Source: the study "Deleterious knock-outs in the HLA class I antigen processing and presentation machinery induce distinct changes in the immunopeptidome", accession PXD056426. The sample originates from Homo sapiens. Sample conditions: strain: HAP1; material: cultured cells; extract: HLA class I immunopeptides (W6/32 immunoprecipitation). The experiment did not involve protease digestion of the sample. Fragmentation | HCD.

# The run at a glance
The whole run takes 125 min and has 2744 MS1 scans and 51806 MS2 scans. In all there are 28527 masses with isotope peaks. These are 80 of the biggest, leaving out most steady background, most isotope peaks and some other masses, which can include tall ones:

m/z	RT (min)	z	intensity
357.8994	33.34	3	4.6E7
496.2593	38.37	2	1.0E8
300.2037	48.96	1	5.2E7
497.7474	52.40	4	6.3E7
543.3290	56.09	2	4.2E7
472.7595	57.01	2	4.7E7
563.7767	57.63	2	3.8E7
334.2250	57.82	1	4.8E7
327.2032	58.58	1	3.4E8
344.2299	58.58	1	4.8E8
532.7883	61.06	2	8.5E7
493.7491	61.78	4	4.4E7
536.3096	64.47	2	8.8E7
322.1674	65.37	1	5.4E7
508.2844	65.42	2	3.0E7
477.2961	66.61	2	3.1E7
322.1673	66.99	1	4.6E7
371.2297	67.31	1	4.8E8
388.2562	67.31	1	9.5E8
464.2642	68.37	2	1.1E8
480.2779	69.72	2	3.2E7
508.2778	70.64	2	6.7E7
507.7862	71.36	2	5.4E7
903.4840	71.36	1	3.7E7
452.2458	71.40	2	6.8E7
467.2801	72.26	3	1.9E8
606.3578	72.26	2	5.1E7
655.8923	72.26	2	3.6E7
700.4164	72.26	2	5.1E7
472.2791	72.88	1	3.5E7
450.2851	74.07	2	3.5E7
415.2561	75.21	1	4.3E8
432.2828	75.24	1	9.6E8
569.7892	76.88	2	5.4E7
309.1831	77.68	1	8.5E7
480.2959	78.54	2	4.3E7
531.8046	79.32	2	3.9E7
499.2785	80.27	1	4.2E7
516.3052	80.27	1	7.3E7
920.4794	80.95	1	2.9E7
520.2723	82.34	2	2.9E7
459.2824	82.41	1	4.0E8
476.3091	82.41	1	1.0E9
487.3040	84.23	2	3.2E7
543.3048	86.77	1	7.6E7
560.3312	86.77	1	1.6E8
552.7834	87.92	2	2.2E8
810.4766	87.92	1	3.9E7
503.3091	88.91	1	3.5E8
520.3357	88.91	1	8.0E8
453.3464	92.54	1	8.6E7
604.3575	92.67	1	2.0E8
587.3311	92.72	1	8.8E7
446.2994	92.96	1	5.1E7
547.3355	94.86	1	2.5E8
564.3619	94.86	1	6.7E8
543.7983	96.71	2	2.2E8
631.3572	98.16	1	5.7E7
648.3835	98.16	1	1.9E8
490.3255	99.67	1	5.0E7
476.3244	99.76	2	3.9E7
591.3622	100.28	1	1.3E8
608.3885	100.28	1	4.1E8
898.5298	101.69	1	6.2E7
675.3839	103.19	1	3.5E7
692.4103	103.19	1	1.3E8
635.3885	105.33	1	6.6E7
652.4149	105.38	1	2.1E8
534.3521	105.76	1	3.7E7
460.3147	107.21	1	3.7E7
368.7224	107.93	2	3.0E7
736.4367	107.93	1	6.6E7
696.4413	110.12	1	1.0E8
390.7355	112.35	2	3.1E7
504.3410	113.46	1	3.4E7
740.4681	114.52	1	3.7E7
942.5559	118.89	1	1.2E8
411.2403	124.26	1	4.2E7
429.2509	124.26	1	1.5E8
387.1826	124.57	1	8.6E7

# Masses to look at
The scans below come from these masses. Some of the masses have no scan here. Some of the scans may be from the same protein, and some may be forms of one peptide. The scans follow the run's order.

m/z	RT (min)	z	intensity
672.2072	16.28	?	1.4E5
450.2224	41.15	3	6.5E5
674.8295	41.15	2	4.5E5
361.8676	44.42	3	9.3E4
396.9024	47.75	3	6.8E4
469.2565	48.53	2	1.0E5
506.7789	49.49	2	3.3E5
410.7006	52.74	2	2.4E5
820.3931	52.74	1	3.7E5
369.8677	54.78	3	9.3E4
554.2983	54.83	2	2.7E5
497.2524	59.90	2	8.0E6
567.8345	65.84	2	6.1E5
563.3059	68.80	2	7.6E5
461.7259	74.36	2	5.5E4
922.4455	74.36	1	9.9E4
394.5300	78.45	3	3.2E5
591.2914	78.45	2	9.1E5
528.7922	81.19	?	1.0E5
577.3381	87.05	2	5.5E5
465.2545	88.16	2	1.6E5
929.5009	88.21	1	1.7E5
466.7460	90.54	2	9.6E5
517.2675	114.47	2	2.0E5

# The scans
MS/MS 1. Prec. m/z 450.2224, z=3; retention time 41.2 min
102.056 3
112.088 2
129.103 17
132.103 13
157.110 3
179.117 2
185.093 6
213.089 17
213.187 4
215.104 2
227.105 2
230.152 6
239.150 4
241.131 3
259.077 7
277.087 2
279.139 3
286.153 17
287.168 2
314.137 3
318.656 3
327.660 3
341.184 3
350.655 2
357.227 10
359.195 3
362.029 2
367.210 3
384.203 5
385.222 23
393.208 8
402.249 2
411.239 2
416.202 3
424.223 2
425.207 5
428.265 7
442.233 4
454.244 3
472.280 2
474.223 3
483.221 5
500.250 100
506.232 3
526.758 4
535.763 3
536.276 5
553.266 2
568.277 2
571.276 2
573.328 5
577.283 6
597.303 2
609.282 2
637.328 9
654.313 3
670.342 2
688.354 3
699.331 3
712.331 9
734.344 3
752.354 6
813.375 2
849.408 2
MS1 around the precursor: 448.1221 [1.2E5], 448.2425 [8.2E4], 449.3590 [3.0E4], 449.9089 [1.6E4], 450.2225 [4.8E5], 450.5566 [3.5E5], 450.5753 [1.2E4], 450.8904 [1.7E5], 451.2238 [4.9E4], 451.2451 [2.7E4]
Proposed peptide: DLRDPGRDYEL
Certainty: 90%
Interpreted peaks: 132.10 y1, 752.35 y6, 849.41 y7, 425.21 y7 2+, 385.22 b3, 500.25 b4, 597.30 b5, 654.31 b6, 327.66 b6 2+, 609.28 b10 2+, 734.34 y6-H2O, 416.20 y7-H2O 2+, 367.21 b3-H2O, 483.22 b4-NH3, 318.66 b6-H2O 2+, 535.76 b9-H2O 2+, 357.23 a3, 185.09 internal-DP-CO, 213.09 internal-DP, 102.06 imm(E), 112.09 imm(R-NH3)

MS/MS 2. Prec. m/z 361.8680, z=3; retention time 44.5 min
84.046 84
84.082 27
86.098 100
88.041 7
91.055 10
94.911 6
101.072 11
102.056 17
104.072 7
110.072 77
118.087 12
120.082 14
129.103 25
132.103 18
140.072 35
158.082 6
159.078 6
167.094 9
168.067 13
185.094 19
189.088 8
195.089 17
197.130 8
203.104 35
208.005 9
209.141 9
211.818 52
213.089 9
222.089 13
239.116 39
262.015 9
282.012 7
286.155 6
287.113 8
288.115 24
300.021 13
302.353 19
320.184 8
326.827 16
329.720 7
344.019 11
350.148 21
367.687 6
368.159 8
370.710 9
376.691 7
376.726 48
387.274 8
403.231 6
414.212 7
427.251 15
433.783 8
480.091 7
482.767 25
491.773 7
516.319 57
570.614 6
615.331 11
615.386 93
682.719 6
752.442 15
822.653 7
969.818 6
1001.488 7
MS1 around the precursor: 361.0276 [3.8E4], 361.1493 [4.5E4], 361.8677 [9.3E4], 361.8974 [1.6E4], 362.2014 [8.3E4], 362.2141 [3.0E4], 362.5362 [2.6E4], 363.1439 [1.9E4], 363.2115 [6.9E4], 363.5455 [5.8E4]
Proposed peptide: TETHVERVL
Certainty: 99%
Interpreted peaks: 132.10 y1, 387.27 y3, 516.32 y4, 615.39 y5, 752.44 y6, 376.73 y6 2+, 427.25 y7 2+, 491.77 y8 2+, 482.77 y8-H2O 2+, 213.09 b2-H2O, 203.10 a2, 239.12 internal-TH, 286.16 internal-ER, 350.15 internal-ETH-H2O, 368.16 internal-ETH, 84.05 imm(E-H2O), 86.10 imm(L/I), 102.06 imm(E), 110.07 imm(H)

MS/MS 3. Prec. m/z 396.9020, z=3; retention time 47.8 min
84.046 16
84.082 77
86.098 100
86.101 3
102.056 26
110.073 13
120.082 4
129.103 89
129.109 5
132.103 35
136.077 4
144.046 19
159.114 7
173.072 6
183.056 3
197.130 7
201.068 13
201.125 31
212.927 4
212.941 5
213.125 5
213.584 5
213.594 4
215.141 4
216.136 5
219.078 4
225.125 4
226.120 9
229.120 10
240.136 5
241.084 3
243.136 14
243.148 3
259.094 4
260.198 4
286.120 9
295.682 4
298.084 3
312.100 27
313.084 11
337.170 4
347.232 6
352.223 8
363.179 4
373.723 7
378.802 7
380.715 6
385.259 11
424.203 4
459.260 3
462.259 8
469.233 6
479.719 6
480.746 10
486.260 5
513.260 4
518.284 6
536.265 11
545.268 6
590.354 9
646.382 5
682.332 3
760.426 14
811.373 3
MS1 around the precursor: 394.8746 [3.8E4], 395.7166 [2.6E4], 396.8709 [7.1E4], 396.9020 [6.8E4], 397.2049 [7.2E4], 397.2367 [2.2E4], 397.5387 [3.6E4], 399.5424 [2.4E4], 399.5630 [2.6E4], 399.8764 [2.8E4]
Proposed peptide: KELDIKDSKL
Certainty: 99%
Interpreted peaks: 132.10 y1, 260.20 y2, 347.23 y3, 462.26 y4, 590.35 y5, 295.68 y5 2+, 352.22 y6 2+, 486.26 b4, 240.14 b2-H2O, 469.23 b4-NH3, 459.26 internal-KDSK, 84.05 imm(E-H2O), 84.08 imm(K-NH3), 86.10 imm(L/I), 102.06 imm(E)

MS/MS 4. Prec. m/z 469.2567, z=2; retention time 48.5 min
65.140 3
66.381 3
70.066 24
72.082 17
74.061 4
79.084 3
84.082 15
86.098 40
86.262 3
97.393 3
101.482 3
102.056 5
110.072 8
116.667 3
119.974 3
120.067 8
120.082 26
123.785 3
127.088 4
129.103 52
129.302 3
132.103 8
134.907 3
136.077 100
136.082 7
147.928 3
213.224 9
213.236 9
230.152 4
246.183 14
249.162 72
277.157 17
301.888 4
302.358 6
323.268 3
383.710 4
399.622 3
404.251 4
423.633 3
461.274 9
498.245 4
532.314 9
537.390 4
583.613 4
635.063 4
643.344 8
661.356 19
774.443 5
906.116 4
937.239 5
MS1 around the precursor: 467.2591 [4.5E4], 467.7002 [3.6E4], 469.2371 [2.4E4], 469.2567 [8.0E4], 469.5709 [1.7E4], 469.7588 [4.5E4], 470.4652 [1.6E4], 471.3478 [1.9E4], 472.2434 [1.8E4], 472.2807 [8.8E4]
Proposed peptide: YLEAGGTKV
Certainty: 99%
Interpreted peaks: 246.18 y2, 404.25 y4, 461.27 y5, 532.31 y6, 661.36 y7, 774.44 y8, 277.16 b2, 643.34 y7-H2O, 249.16 a2, 230.15 internal-TK, 72.08 imm(V), 74.06 imm(T), 84.08 imm(K-NH3), 86.10 imm(L/I), 102.06 imm(E), 136.08 imm(Y)

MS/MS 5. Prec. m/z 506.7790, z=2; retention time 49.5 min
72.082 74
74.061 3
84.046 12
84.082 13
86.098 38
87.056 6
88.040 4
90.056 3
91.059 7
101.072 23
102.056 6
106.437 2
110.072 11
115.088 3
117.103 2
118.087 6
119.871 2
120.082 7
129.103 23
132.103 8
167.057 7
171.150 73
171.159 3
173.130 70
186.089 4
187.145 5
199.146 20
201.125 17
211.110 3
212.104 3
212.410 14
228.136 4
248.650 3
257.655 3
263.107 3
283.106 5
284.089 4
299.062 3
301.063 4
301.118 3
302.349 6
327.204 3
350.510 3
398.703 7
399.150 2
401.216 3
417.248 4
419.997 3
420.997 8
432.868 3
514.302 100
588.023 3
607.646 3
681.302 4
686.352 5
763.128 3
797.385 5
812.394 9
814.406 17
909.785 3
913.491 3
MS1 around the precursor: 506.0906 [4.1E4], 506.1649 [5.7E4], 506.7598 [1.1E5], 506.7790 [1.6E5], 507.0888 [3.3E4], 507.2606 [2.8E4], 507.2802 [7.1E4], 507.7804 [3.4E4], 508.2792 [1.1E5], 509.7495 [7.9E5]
Proposed peptide: VVQGDPREL
Certainty: 99%
Interpreted peaks: 132.10 y1, 417.25 y3, 514.30 y4, 257.66 y4 2+, 686.35 y6, 814.41 y7, 199.15 b2, 327.20 b3, 248.65 y4-H2O 2+, 797.39 y7-NH3, 398.70 y7-H2O 2+, 171.15 a2, 186.09 internal-QG, 228.14 internal-VQ, 301.12 internal-QGD, 72.08 imm(V), 84.05 imm(E-H2O), 86.10 imm(L/I), 88.04 imm(D), 101.07 imm(Q), 102.06 imm(E)

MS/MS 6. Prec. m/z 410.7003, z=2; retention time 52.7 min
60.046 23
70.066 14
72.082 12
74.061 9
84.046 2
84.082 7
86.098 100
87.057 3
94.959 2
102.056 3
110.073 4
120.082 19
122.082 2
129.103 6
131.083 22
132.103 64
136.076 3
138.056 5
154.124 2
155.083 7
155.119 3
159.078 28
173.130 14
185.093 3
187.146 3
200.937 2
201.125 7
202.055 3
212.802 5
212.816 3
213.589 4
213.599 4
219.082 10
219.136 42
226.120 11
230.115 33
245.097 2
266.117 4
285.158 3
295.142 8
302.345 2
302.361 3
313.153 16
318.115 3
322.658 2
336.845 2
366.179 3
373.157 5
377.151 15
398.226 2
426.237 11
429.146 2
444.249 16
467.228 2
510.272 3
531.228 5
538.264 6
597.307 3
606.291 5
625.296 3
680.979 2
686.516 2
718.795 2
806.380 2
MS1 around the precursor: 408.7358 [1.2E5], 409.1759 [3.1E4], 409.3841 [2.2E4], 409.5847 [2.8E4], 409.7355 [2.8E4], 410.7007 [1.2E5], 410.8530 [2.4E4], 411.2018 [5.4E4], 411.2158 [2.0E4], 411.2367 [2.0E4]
Proposed peptide: SAAM[Oxidation]PGASL
Certainty: 99%
Interpreted peaks: 132.10 y1, 219.14 y2, 444.25 y5, 159.08 b2, 230.12 b3, 377.15 b4, 531.23 b6, 201.13 y2-H2O, 426.24 y5-H2O, 313.15 b4-CH4SO, 467.23 b6-CH4SO, 538.26 b7-CH4SO, 625.30 b8-CH4SO, 60.05 a1, 131.08 a2, 155.08 internal-PG, 219.08 internal-AM[Oxidation], 226.12 internal-PGA, 245.10 internal-M[Oxidation]P, 373.16 internal-AM[Oxidation]PG, 70.07 imm(P), 86.10 imm(L/I)

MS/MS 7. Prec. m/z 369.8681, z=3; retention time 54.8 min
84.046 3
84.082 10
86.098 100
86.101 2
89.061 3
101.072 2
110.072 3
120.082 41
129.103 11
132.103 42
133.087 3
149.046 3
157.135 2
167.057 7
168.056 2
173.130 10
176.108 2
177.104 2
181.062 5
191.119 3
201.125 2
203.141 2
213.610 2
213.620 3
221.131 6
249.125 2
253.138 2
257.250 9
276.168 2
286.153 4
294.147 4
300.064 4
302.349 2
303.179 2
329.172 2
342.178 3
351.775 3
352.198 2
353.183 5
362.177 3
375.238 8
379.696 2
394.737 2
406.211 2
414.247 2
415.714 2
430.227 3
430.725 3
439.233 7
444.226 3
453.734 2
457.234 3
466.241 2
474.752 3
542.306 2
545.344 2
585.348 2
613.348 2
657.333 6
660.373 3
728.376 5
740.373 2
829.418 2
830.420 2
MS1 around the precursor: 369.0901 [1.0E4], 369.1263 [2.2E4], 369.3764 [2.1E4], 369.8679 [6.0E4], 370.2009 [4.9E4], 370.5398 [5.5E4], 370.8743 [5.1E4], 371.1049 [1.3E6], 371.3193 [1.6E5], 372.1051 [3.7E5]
Proposed peptide: REKQDTFAL
Certainty: 99%
Interpreted peaks: 132.10 y1, 203.14 y2, 286.15 b2, 414.25 b3, 542.31 b4, 657.33 b5, 329.17 b5 2+, 379.70 b6 2+, 740.37 b6-H2O, 444.23 b7-H2O 2+, 221.13 internal-TF-CO, 249.13 internal-TF, 84.05 imm(E-H2O), 84.08 imm(K-NH3), 86.10 imm(L/I), 101.07 imm(Q), 120.08 imm(F)

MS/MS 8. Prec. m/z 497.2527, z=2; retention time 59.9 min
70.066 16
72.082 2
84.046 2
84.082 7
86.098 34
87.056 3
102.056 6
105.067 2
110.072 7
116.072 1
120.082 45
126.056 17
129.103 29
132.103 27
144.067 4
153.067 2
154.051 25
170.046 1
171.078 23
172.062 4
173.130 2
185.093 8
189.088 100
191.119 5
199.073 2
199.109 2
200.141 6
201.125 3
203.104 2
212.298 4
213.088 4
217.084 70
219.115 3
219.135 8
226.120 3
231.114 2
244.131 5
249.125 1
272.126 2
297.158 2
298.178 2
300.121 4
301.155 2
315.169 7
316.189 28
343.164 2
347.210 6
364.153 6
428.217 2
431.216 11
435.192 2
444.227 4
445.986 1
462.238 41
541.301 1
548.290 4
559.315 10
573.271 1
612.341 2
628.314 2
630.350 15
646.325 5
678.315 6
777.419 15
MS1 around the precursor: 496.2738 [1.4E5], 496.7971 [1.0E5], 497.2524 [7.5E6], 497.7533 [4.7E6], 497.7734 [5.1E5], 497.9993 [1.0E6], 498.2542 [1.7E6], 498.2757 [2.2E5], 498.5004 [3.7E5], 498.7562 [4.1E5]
Proposed peptide: SEFAKDPSL
Certainty: 99%
Interpreted peaks: 132.10 y1, 219.14 y2, 316.19 y3, 431.22 y4, 559.32 y5, 630.35 y6, 777.42 y7, 217.08 b2, 364.15 b3, 435.19 b4, 678.32 b6, 201.13 y2-H2O, 298.18 y3-H2O, 541.30 y5-H2O, 612.34 y6-H2O, 199.07 b2-H2O, 189.09 a2, 185.09 internal-PS, 191.12 internal-FA-CO, 200.14 internal-AK, 213.09 internal-DP, 219.12 internal-FA, 244.13 internal-KD, 300.12 internal-DPS, 315.17 internal-AKD, 347.21 internal-FAK, 428.22 internal-KDPS, 462.24 internal-FAKD, 70.07 imm(P), 84.05 imm(E-H2O), 84.08 imm(K-NH3), 86.10 imm(L/I), 102.06 imm(E), 120.08 imm(F)

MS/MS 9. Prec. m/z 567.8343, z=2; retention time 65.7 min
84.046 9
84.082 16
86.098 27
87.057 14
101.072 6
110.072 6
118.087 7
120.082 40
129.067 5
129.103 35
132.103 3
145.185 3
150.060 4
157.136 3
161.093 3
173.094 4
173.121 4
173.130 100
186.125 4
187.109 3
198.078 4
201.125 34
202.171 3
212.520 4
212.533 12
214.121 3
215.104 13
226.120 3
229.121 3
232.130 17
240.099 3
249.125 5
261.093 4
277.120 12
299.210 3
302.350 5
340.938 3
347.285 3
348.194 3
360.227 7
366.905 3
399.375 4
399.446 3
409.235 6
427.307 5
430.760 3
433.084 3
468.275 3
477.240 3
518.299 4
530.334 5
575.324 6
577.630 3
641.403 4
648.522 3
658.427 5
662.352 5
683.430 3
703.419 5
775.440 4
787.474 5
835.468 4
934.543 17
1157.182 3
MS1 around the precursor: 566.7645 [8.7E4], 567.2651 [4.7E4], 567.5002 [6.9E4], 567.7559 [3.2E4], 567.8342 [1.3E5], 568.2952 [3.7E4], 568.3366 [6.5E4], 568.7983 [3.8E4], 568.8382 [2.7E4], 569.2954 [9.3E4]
Proposed peptide: SLFEKGLKNV
Certainty: 99%
Interpreted peaks: 118.09 y1, 232.13 y2, 360.23 y3, 530.33 y5, 658.43 y6, 787.47 y7, 934.54 y8, 201.13 b2, 348.19 b3, 477.24 b4, 662.35 b6, 775.44 b7, 214.12 y2-H2O, 215.10 y2-NH3, 641.40 y6-NH3, 173.13 a2, 186.13 internal-KG, 249.13 internal-FE-CO, 277.12 internal-FE, 299.21 internal-KGL, 427.31 internal-KGLK, 518.30 internal-LFEK, 84.05 imm(E-H2O), 84.08 imm(K-NH3), 86.10 imm(L/I), 87.06 imm(N), 120.08 imm(F)

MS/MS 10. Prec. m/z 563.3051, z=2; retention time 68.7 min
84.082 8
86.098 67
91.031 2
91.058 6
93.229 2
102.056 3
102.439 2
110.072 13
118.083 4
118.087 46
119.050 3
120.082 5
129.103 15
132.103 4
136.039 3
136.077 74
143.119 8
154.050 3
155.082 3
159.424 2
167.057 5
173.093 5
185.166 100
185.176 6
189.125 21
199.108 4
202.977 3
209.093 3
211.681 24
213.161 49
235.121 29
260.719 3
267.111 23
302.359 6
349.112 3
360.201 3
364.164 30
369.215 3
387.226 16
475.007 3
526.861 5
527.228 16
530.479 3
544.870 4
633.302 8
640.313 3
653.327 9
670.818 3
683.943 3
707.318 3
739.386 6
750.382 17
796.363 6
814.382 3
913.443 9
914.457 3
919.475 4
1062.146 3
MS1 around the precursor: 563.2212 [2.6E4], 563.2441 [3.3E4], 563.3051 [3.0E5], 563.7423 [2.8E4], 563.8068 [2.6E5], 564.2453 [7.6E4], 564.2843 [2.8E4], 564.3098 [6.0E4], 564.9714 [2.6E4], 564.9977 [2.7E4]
Proposed peptide: VLYPHEPTAV
Certainty: 99%
Interpreted peaks: 118.09 y1, 189.13 y2, 387.23 y4, 653.33 y6, 750.38 y7, 913.44 y8, 213.16 b2, 739.39 b6, 369.22 y4-H2O, 919.48 b8-H2O, 185.17 a2, 155.08 internal-TA-H2O, 173.09 internal-TA, 199.11 internal-PT, 235.12 internal-PH, 267.11 internal-HE, 364.16 internal-PHE, 527.23 internal-YPHE, 633.30 internal-PHEPTA, 86.10 imm(L/I), 102.06 imm(E), 110.07 imm(H), 136.08 imm(Y)

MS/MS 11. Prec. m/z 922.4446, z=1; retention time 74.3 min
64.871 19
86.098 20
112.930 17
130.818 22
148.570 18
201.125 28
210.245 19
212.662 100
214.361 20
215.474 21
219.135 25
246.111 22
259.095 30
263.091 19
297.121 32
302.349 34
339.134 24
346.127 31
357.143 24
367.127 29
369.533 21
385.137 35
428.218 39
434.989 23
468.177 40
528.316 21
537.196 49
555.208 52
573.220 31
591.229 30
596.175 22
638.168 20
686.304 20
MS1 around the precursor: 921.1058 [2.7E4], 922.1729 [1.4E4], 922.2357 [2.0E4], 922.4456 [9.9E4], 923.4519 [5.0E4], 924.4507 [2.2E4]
Proposed peptide: EESGTSISL
Certainty: 90%
Interpreted peaks: 219.14 y2, 259.10 b2, 346.13 b3, 591.23 b6, 201.13 y2-H2O, 385.14 b4-H2O, 573.22 b6-H2O, 686.30 b7-H2O, 246.11 internal-SGT, 86.10 imm(L/I)

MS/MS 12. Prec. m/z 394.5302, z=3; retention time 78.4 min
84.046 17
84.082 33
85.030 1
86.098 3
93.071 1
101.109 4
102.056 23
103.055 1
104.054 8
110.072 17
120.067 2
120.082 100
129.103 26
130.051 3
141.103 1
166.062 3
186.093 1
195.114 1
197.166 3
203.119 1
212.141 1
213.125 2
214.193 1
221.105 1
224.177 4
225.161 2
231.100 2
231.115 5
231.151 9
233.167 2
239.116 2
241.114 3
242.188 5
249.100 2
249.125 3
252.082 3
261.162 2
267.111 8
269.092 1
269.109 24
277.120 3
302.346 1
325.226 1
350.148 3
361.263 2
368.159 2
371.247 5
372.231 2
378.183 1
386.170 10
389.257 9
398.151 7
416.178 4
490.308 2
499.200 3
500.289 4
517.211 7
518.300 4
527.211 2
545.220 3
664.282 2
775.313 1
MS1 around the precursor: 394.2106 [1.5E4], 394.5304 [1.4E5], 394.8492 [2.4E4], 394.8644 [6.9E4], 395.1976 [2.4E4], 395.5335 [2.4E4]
Proposed peptide: KLFEFMHET
Certainty: 99%
Interpreted peaks: 120.07 y1, 386.17 y3, 517.21 y4, 664.28 y5, 242.19 b2, 389.26 b3, 518.30 b4, 102.06 y1-H2O, 231.10 y2-H2O, 368.16 y3-H2O, 499.20 y4-H2O, 775.31 y6-H2O, 224.18 b2-H2O, 225.16 b2-NH3, 371.25 b3-H2O, 372.23 b3-NH3, 500.29 b4-H2O, 101.11 a1, 214.19 a2, 361.26 a3, 490.31 a4, 233.17 internal-LF-CO, 239.12 internal-HE-CO, 241.11 internal-MH-CO, 249.10 internal-HE-H2O, 249.13 internal-FE-CO, 261.16 internal-LF, 267.11 internal-HE, 269.11 internal-MH, 277.12 internal-FE, 398.15 internal-MHE, 416.18 internal-FMH, 545.22 internal-EFMH, 84.05 imm(E-H2O), 84.08 imm(K-NH3), 86.10 imm(L/I), 104.05 imm(M), 110.07 imm(H), 120.08 imm(F)

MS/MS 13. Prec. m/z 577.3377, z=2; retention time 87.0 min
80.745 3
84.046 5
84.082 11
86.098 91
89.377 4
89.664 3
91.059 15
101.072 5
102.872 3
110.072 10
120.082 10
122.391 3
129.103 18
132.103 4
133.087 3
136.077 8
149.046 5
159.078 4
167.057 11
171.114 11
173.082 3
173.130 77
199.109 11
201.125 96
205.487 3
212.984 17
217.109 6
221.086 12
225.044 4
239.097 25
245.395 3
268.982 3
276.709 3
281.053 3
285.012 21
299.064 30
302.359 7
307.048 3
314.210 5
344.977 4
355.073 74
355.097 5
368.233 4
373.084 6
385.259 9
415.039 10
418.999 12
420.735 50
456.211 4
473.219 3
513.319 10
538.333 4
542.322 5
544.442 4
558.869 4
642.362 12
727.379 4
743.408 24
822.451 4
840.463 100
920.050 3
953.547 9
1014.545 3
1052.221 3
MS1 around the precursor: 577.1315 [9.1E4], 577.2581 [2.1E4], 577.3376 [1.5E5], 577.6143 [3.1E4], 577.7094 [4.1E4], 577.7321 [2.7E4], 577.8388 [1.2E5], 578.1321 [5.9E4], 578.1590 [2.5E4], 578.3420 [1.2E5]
Proposed peptide: SLLPTEQPRL
Certainty: 99%
Interpreted peaks: 132.10 y1, 385.26 y3, 513.32 y4, 642.36 y5, 743.41 y6, 840.46 y7, 420.74 y7 2+, 953.55 y8, 201.13 b2, 314.21 b3, 368.23 y3-NH3, 822.45 y7-H2O, 173.13 a2, 171.11 internal-PT-CO, 199.11 internal-PT, 456.21 internal-PTEQ, 84.05 imm(E-H2O), 86.10 imm(L/I), 101.07 imm(Q)

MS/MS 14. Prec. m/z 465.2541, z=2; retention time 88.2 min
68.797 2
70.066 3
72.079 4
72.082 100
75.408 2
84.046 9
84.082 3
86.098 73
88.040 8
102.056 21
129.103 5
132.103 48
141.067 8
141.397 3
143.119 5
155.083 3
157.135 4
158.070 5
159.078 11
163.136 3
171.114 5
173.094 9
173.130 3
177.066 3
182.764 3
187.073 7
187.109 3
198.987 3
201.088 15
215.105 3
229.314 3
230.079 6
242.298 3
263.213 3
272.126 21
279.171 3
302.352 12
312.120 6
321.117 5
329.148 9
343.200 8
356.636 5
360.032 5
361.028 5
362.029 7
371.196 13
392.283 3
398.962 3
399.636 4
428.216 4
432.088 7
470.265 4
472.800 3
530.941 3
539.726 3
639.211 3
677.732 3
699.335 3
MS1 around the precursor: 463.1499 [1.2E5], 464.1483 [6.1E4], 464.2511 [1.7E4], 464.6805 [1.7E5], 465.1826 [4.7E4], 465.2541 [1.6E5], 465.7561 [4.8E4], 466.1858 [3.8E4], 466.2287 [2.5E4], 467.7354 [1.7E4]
Proposed peptide: AEAVVNDVL
Certainty: 99%
Interpreted peaks: 132.10 y1, 201.09 b2, 272.13 b3, 371.20 b4, 470.27 b5, 699.34 b7, 173.09 a2, 343.20 a4, 143.12 internal-AV-CO, 171.11 internal-AV, 187.11 internal-DV-CO, 215.11 internal-DV, 230.08 internal-ND, 329.15 internal-VND, 428.22 internal-VVND, 72.08 imm(V), 84.05 imm(E-H2O), 86.10 imm(L/I), 88.04 imm(D), 102.06 imm(E)

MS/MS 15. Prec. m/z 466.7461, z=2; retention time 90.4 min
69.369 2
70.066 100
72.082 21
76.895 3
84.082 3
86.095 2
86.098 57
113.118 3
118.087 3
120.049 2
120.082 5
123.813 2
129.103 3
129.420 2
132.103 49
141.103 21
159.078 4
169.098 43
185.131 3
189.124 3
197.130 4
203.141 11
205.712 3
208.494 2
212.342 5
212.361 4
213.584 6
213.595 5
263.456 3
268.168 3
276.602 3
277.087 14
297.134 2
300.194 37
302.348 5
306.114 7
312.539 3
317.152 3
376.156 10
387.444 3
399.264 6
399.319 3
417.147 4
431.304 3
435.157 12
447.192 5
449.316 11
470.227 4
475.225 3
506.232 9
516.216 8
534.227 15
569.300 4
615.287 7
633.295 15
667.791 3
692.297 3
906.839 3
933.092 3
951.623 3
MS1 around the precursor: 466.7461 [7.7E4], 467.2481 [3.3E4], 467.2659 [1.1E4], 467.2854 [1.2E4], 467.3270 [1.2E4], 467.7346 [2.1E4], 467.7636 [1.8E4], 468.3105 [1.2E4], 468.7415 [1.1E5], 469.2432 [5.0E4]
Proposed peptide: SAM[Oxidation]EVVPAL
Certainty: 99%
Interpreted peaks: 132.10 y1, 203.14 y2, 300.19 y3, 399.26 y4, 159.08 b2, 306.11 b3, 435.16 b4, 534.23 b5, 633.30 b6, 185.13 y2-H2O, 417.15 b4-H2O, 470.23 b5-CH4SO, 516.22 b5-H2O, 569.30 b6-CH4SO, 615.29 b6-H2O, 506.23 a5, 141.10 internal-PA-CO, 169.10 internal-PA, 197.13 internal-VP, 268.17 internal-VPA, 277.09 internal-M[Oxidation]E, 376.16 internal-M[Oxidation]EV, 447.19 internal-AM[Oxidation]EV, 475.23 internal-M[Oxidation]EVV, 70.07 imm(P), 72.08 imm(V), 86.10 imm(L/I)

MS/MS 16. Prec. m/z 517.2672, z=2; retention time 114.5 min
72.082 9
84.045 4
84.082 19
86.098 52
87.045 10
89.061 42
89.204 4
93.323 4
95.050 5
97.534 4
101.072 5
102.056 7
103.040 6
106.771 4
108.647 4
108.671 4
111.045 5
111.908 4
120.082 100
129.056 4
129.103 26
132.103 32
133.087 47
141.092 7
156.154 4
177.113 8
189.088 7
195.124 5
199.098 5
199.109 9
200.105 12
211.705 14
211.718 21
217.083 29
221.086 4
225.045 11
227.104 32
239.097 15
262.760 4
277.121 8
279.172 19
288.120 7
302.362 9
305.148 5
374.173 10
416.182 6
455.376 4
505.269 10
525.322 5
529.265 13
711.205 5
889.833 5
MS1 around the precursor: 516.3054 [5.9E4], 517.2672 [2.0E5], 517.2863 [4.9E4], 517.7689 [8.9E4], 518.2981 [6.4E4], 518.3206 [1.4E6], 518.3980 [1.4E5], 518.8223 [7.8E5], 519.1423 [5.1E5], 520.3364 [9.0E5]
Proposed peptide: SEAQLPEFL
Certainty: 99%
Interpreted peaks: 132.10 y1, 279.17 y2, 505.27 y4, 217.08 b2, 288.12 b3, 416.18 b4, 529.27 b5, 189.09 a2, 374.17 internal-PEF, 84.05 imm(E-H2O), 86.10 imm(L/I), 101.07 imm(Q), 102.06 imm(E), 120.08 imm(F)

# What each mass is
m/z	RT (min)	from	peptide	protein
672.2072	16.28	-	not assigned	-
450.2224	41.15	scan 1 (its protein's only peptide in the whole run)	DLRDPGRDYEL	THOC5 (rests on one peptide)
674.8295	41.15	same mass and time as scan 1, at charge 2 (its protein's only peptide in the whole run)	DLRDPGRDYEL	THOC5 (rests on one peptide)
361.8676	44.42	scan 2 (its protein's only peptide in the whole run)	TETHVERVL	PTPN23 (rests on one peptide)
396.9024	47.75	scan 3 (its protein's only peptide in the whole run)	KELDIKDSKL	ERC2 (rests on one peptide)
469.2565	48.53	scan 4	YLEAGGTKV	EXOSC6
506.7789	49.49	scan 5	VVQGDPREL	SORL1
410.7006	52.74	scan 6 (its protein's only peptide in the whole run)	SAAM[Oxidation]PGASL	B4GALT1 (rests on one peptide)
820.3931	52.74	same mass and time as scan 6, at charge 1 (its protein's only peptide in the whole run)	SAAM[Oxidation]PGASL	B4GALT1 (rests on one peptide)
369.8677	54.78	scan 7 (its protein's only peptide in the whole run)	REKQDTFAL	ACAA1 (rests on one peptide)
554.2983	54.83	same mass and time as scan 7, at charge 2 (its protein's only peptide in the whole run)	REKQDTFAL	ACAA1 (rests on one peptide)
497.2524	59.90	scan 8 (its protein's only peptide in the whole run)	SEFAKDPSL	PRC1 (rests on one peptide)
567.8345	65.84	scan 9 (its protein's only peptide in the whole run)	SLFEKGLKNV	FBXL5 (rests on one peptide)
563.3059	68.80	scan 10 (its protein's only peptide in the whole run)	VLYPHEPTAV	DONSON (rests on one peptide)
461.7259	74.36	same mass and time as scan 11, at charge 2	EESGTSISL	ACD
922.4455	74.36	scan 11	EESGTSISL	ACD
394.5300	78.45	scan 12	KLFEFMHET	XPO1
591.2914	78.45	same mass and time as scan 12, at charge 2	KLFEFMHET	XPO1
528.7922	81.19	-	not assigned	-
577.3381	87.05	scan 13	SLLPTEQPRL	ACD
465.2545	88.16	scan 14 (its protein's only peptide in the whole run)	AEAVVNDVL	GSKIP (rests on one peptide)
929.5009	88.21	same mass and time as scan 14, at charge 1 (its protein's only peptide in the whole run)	AEAVVNDVL	GSKIP (rests on one peptide)
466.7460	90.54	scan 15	SAM[Oxidation]EVVPAL	FBXO21
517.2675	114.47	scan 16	SEAQLPEFL	SACS

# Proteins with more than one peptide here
- Scans 11 and 13: 2 peptides of Adrenocortical dysplasia protein homolog (ACD, Q96AP0). These scans cover residues 124-133 and 288-296 of its 458 residues.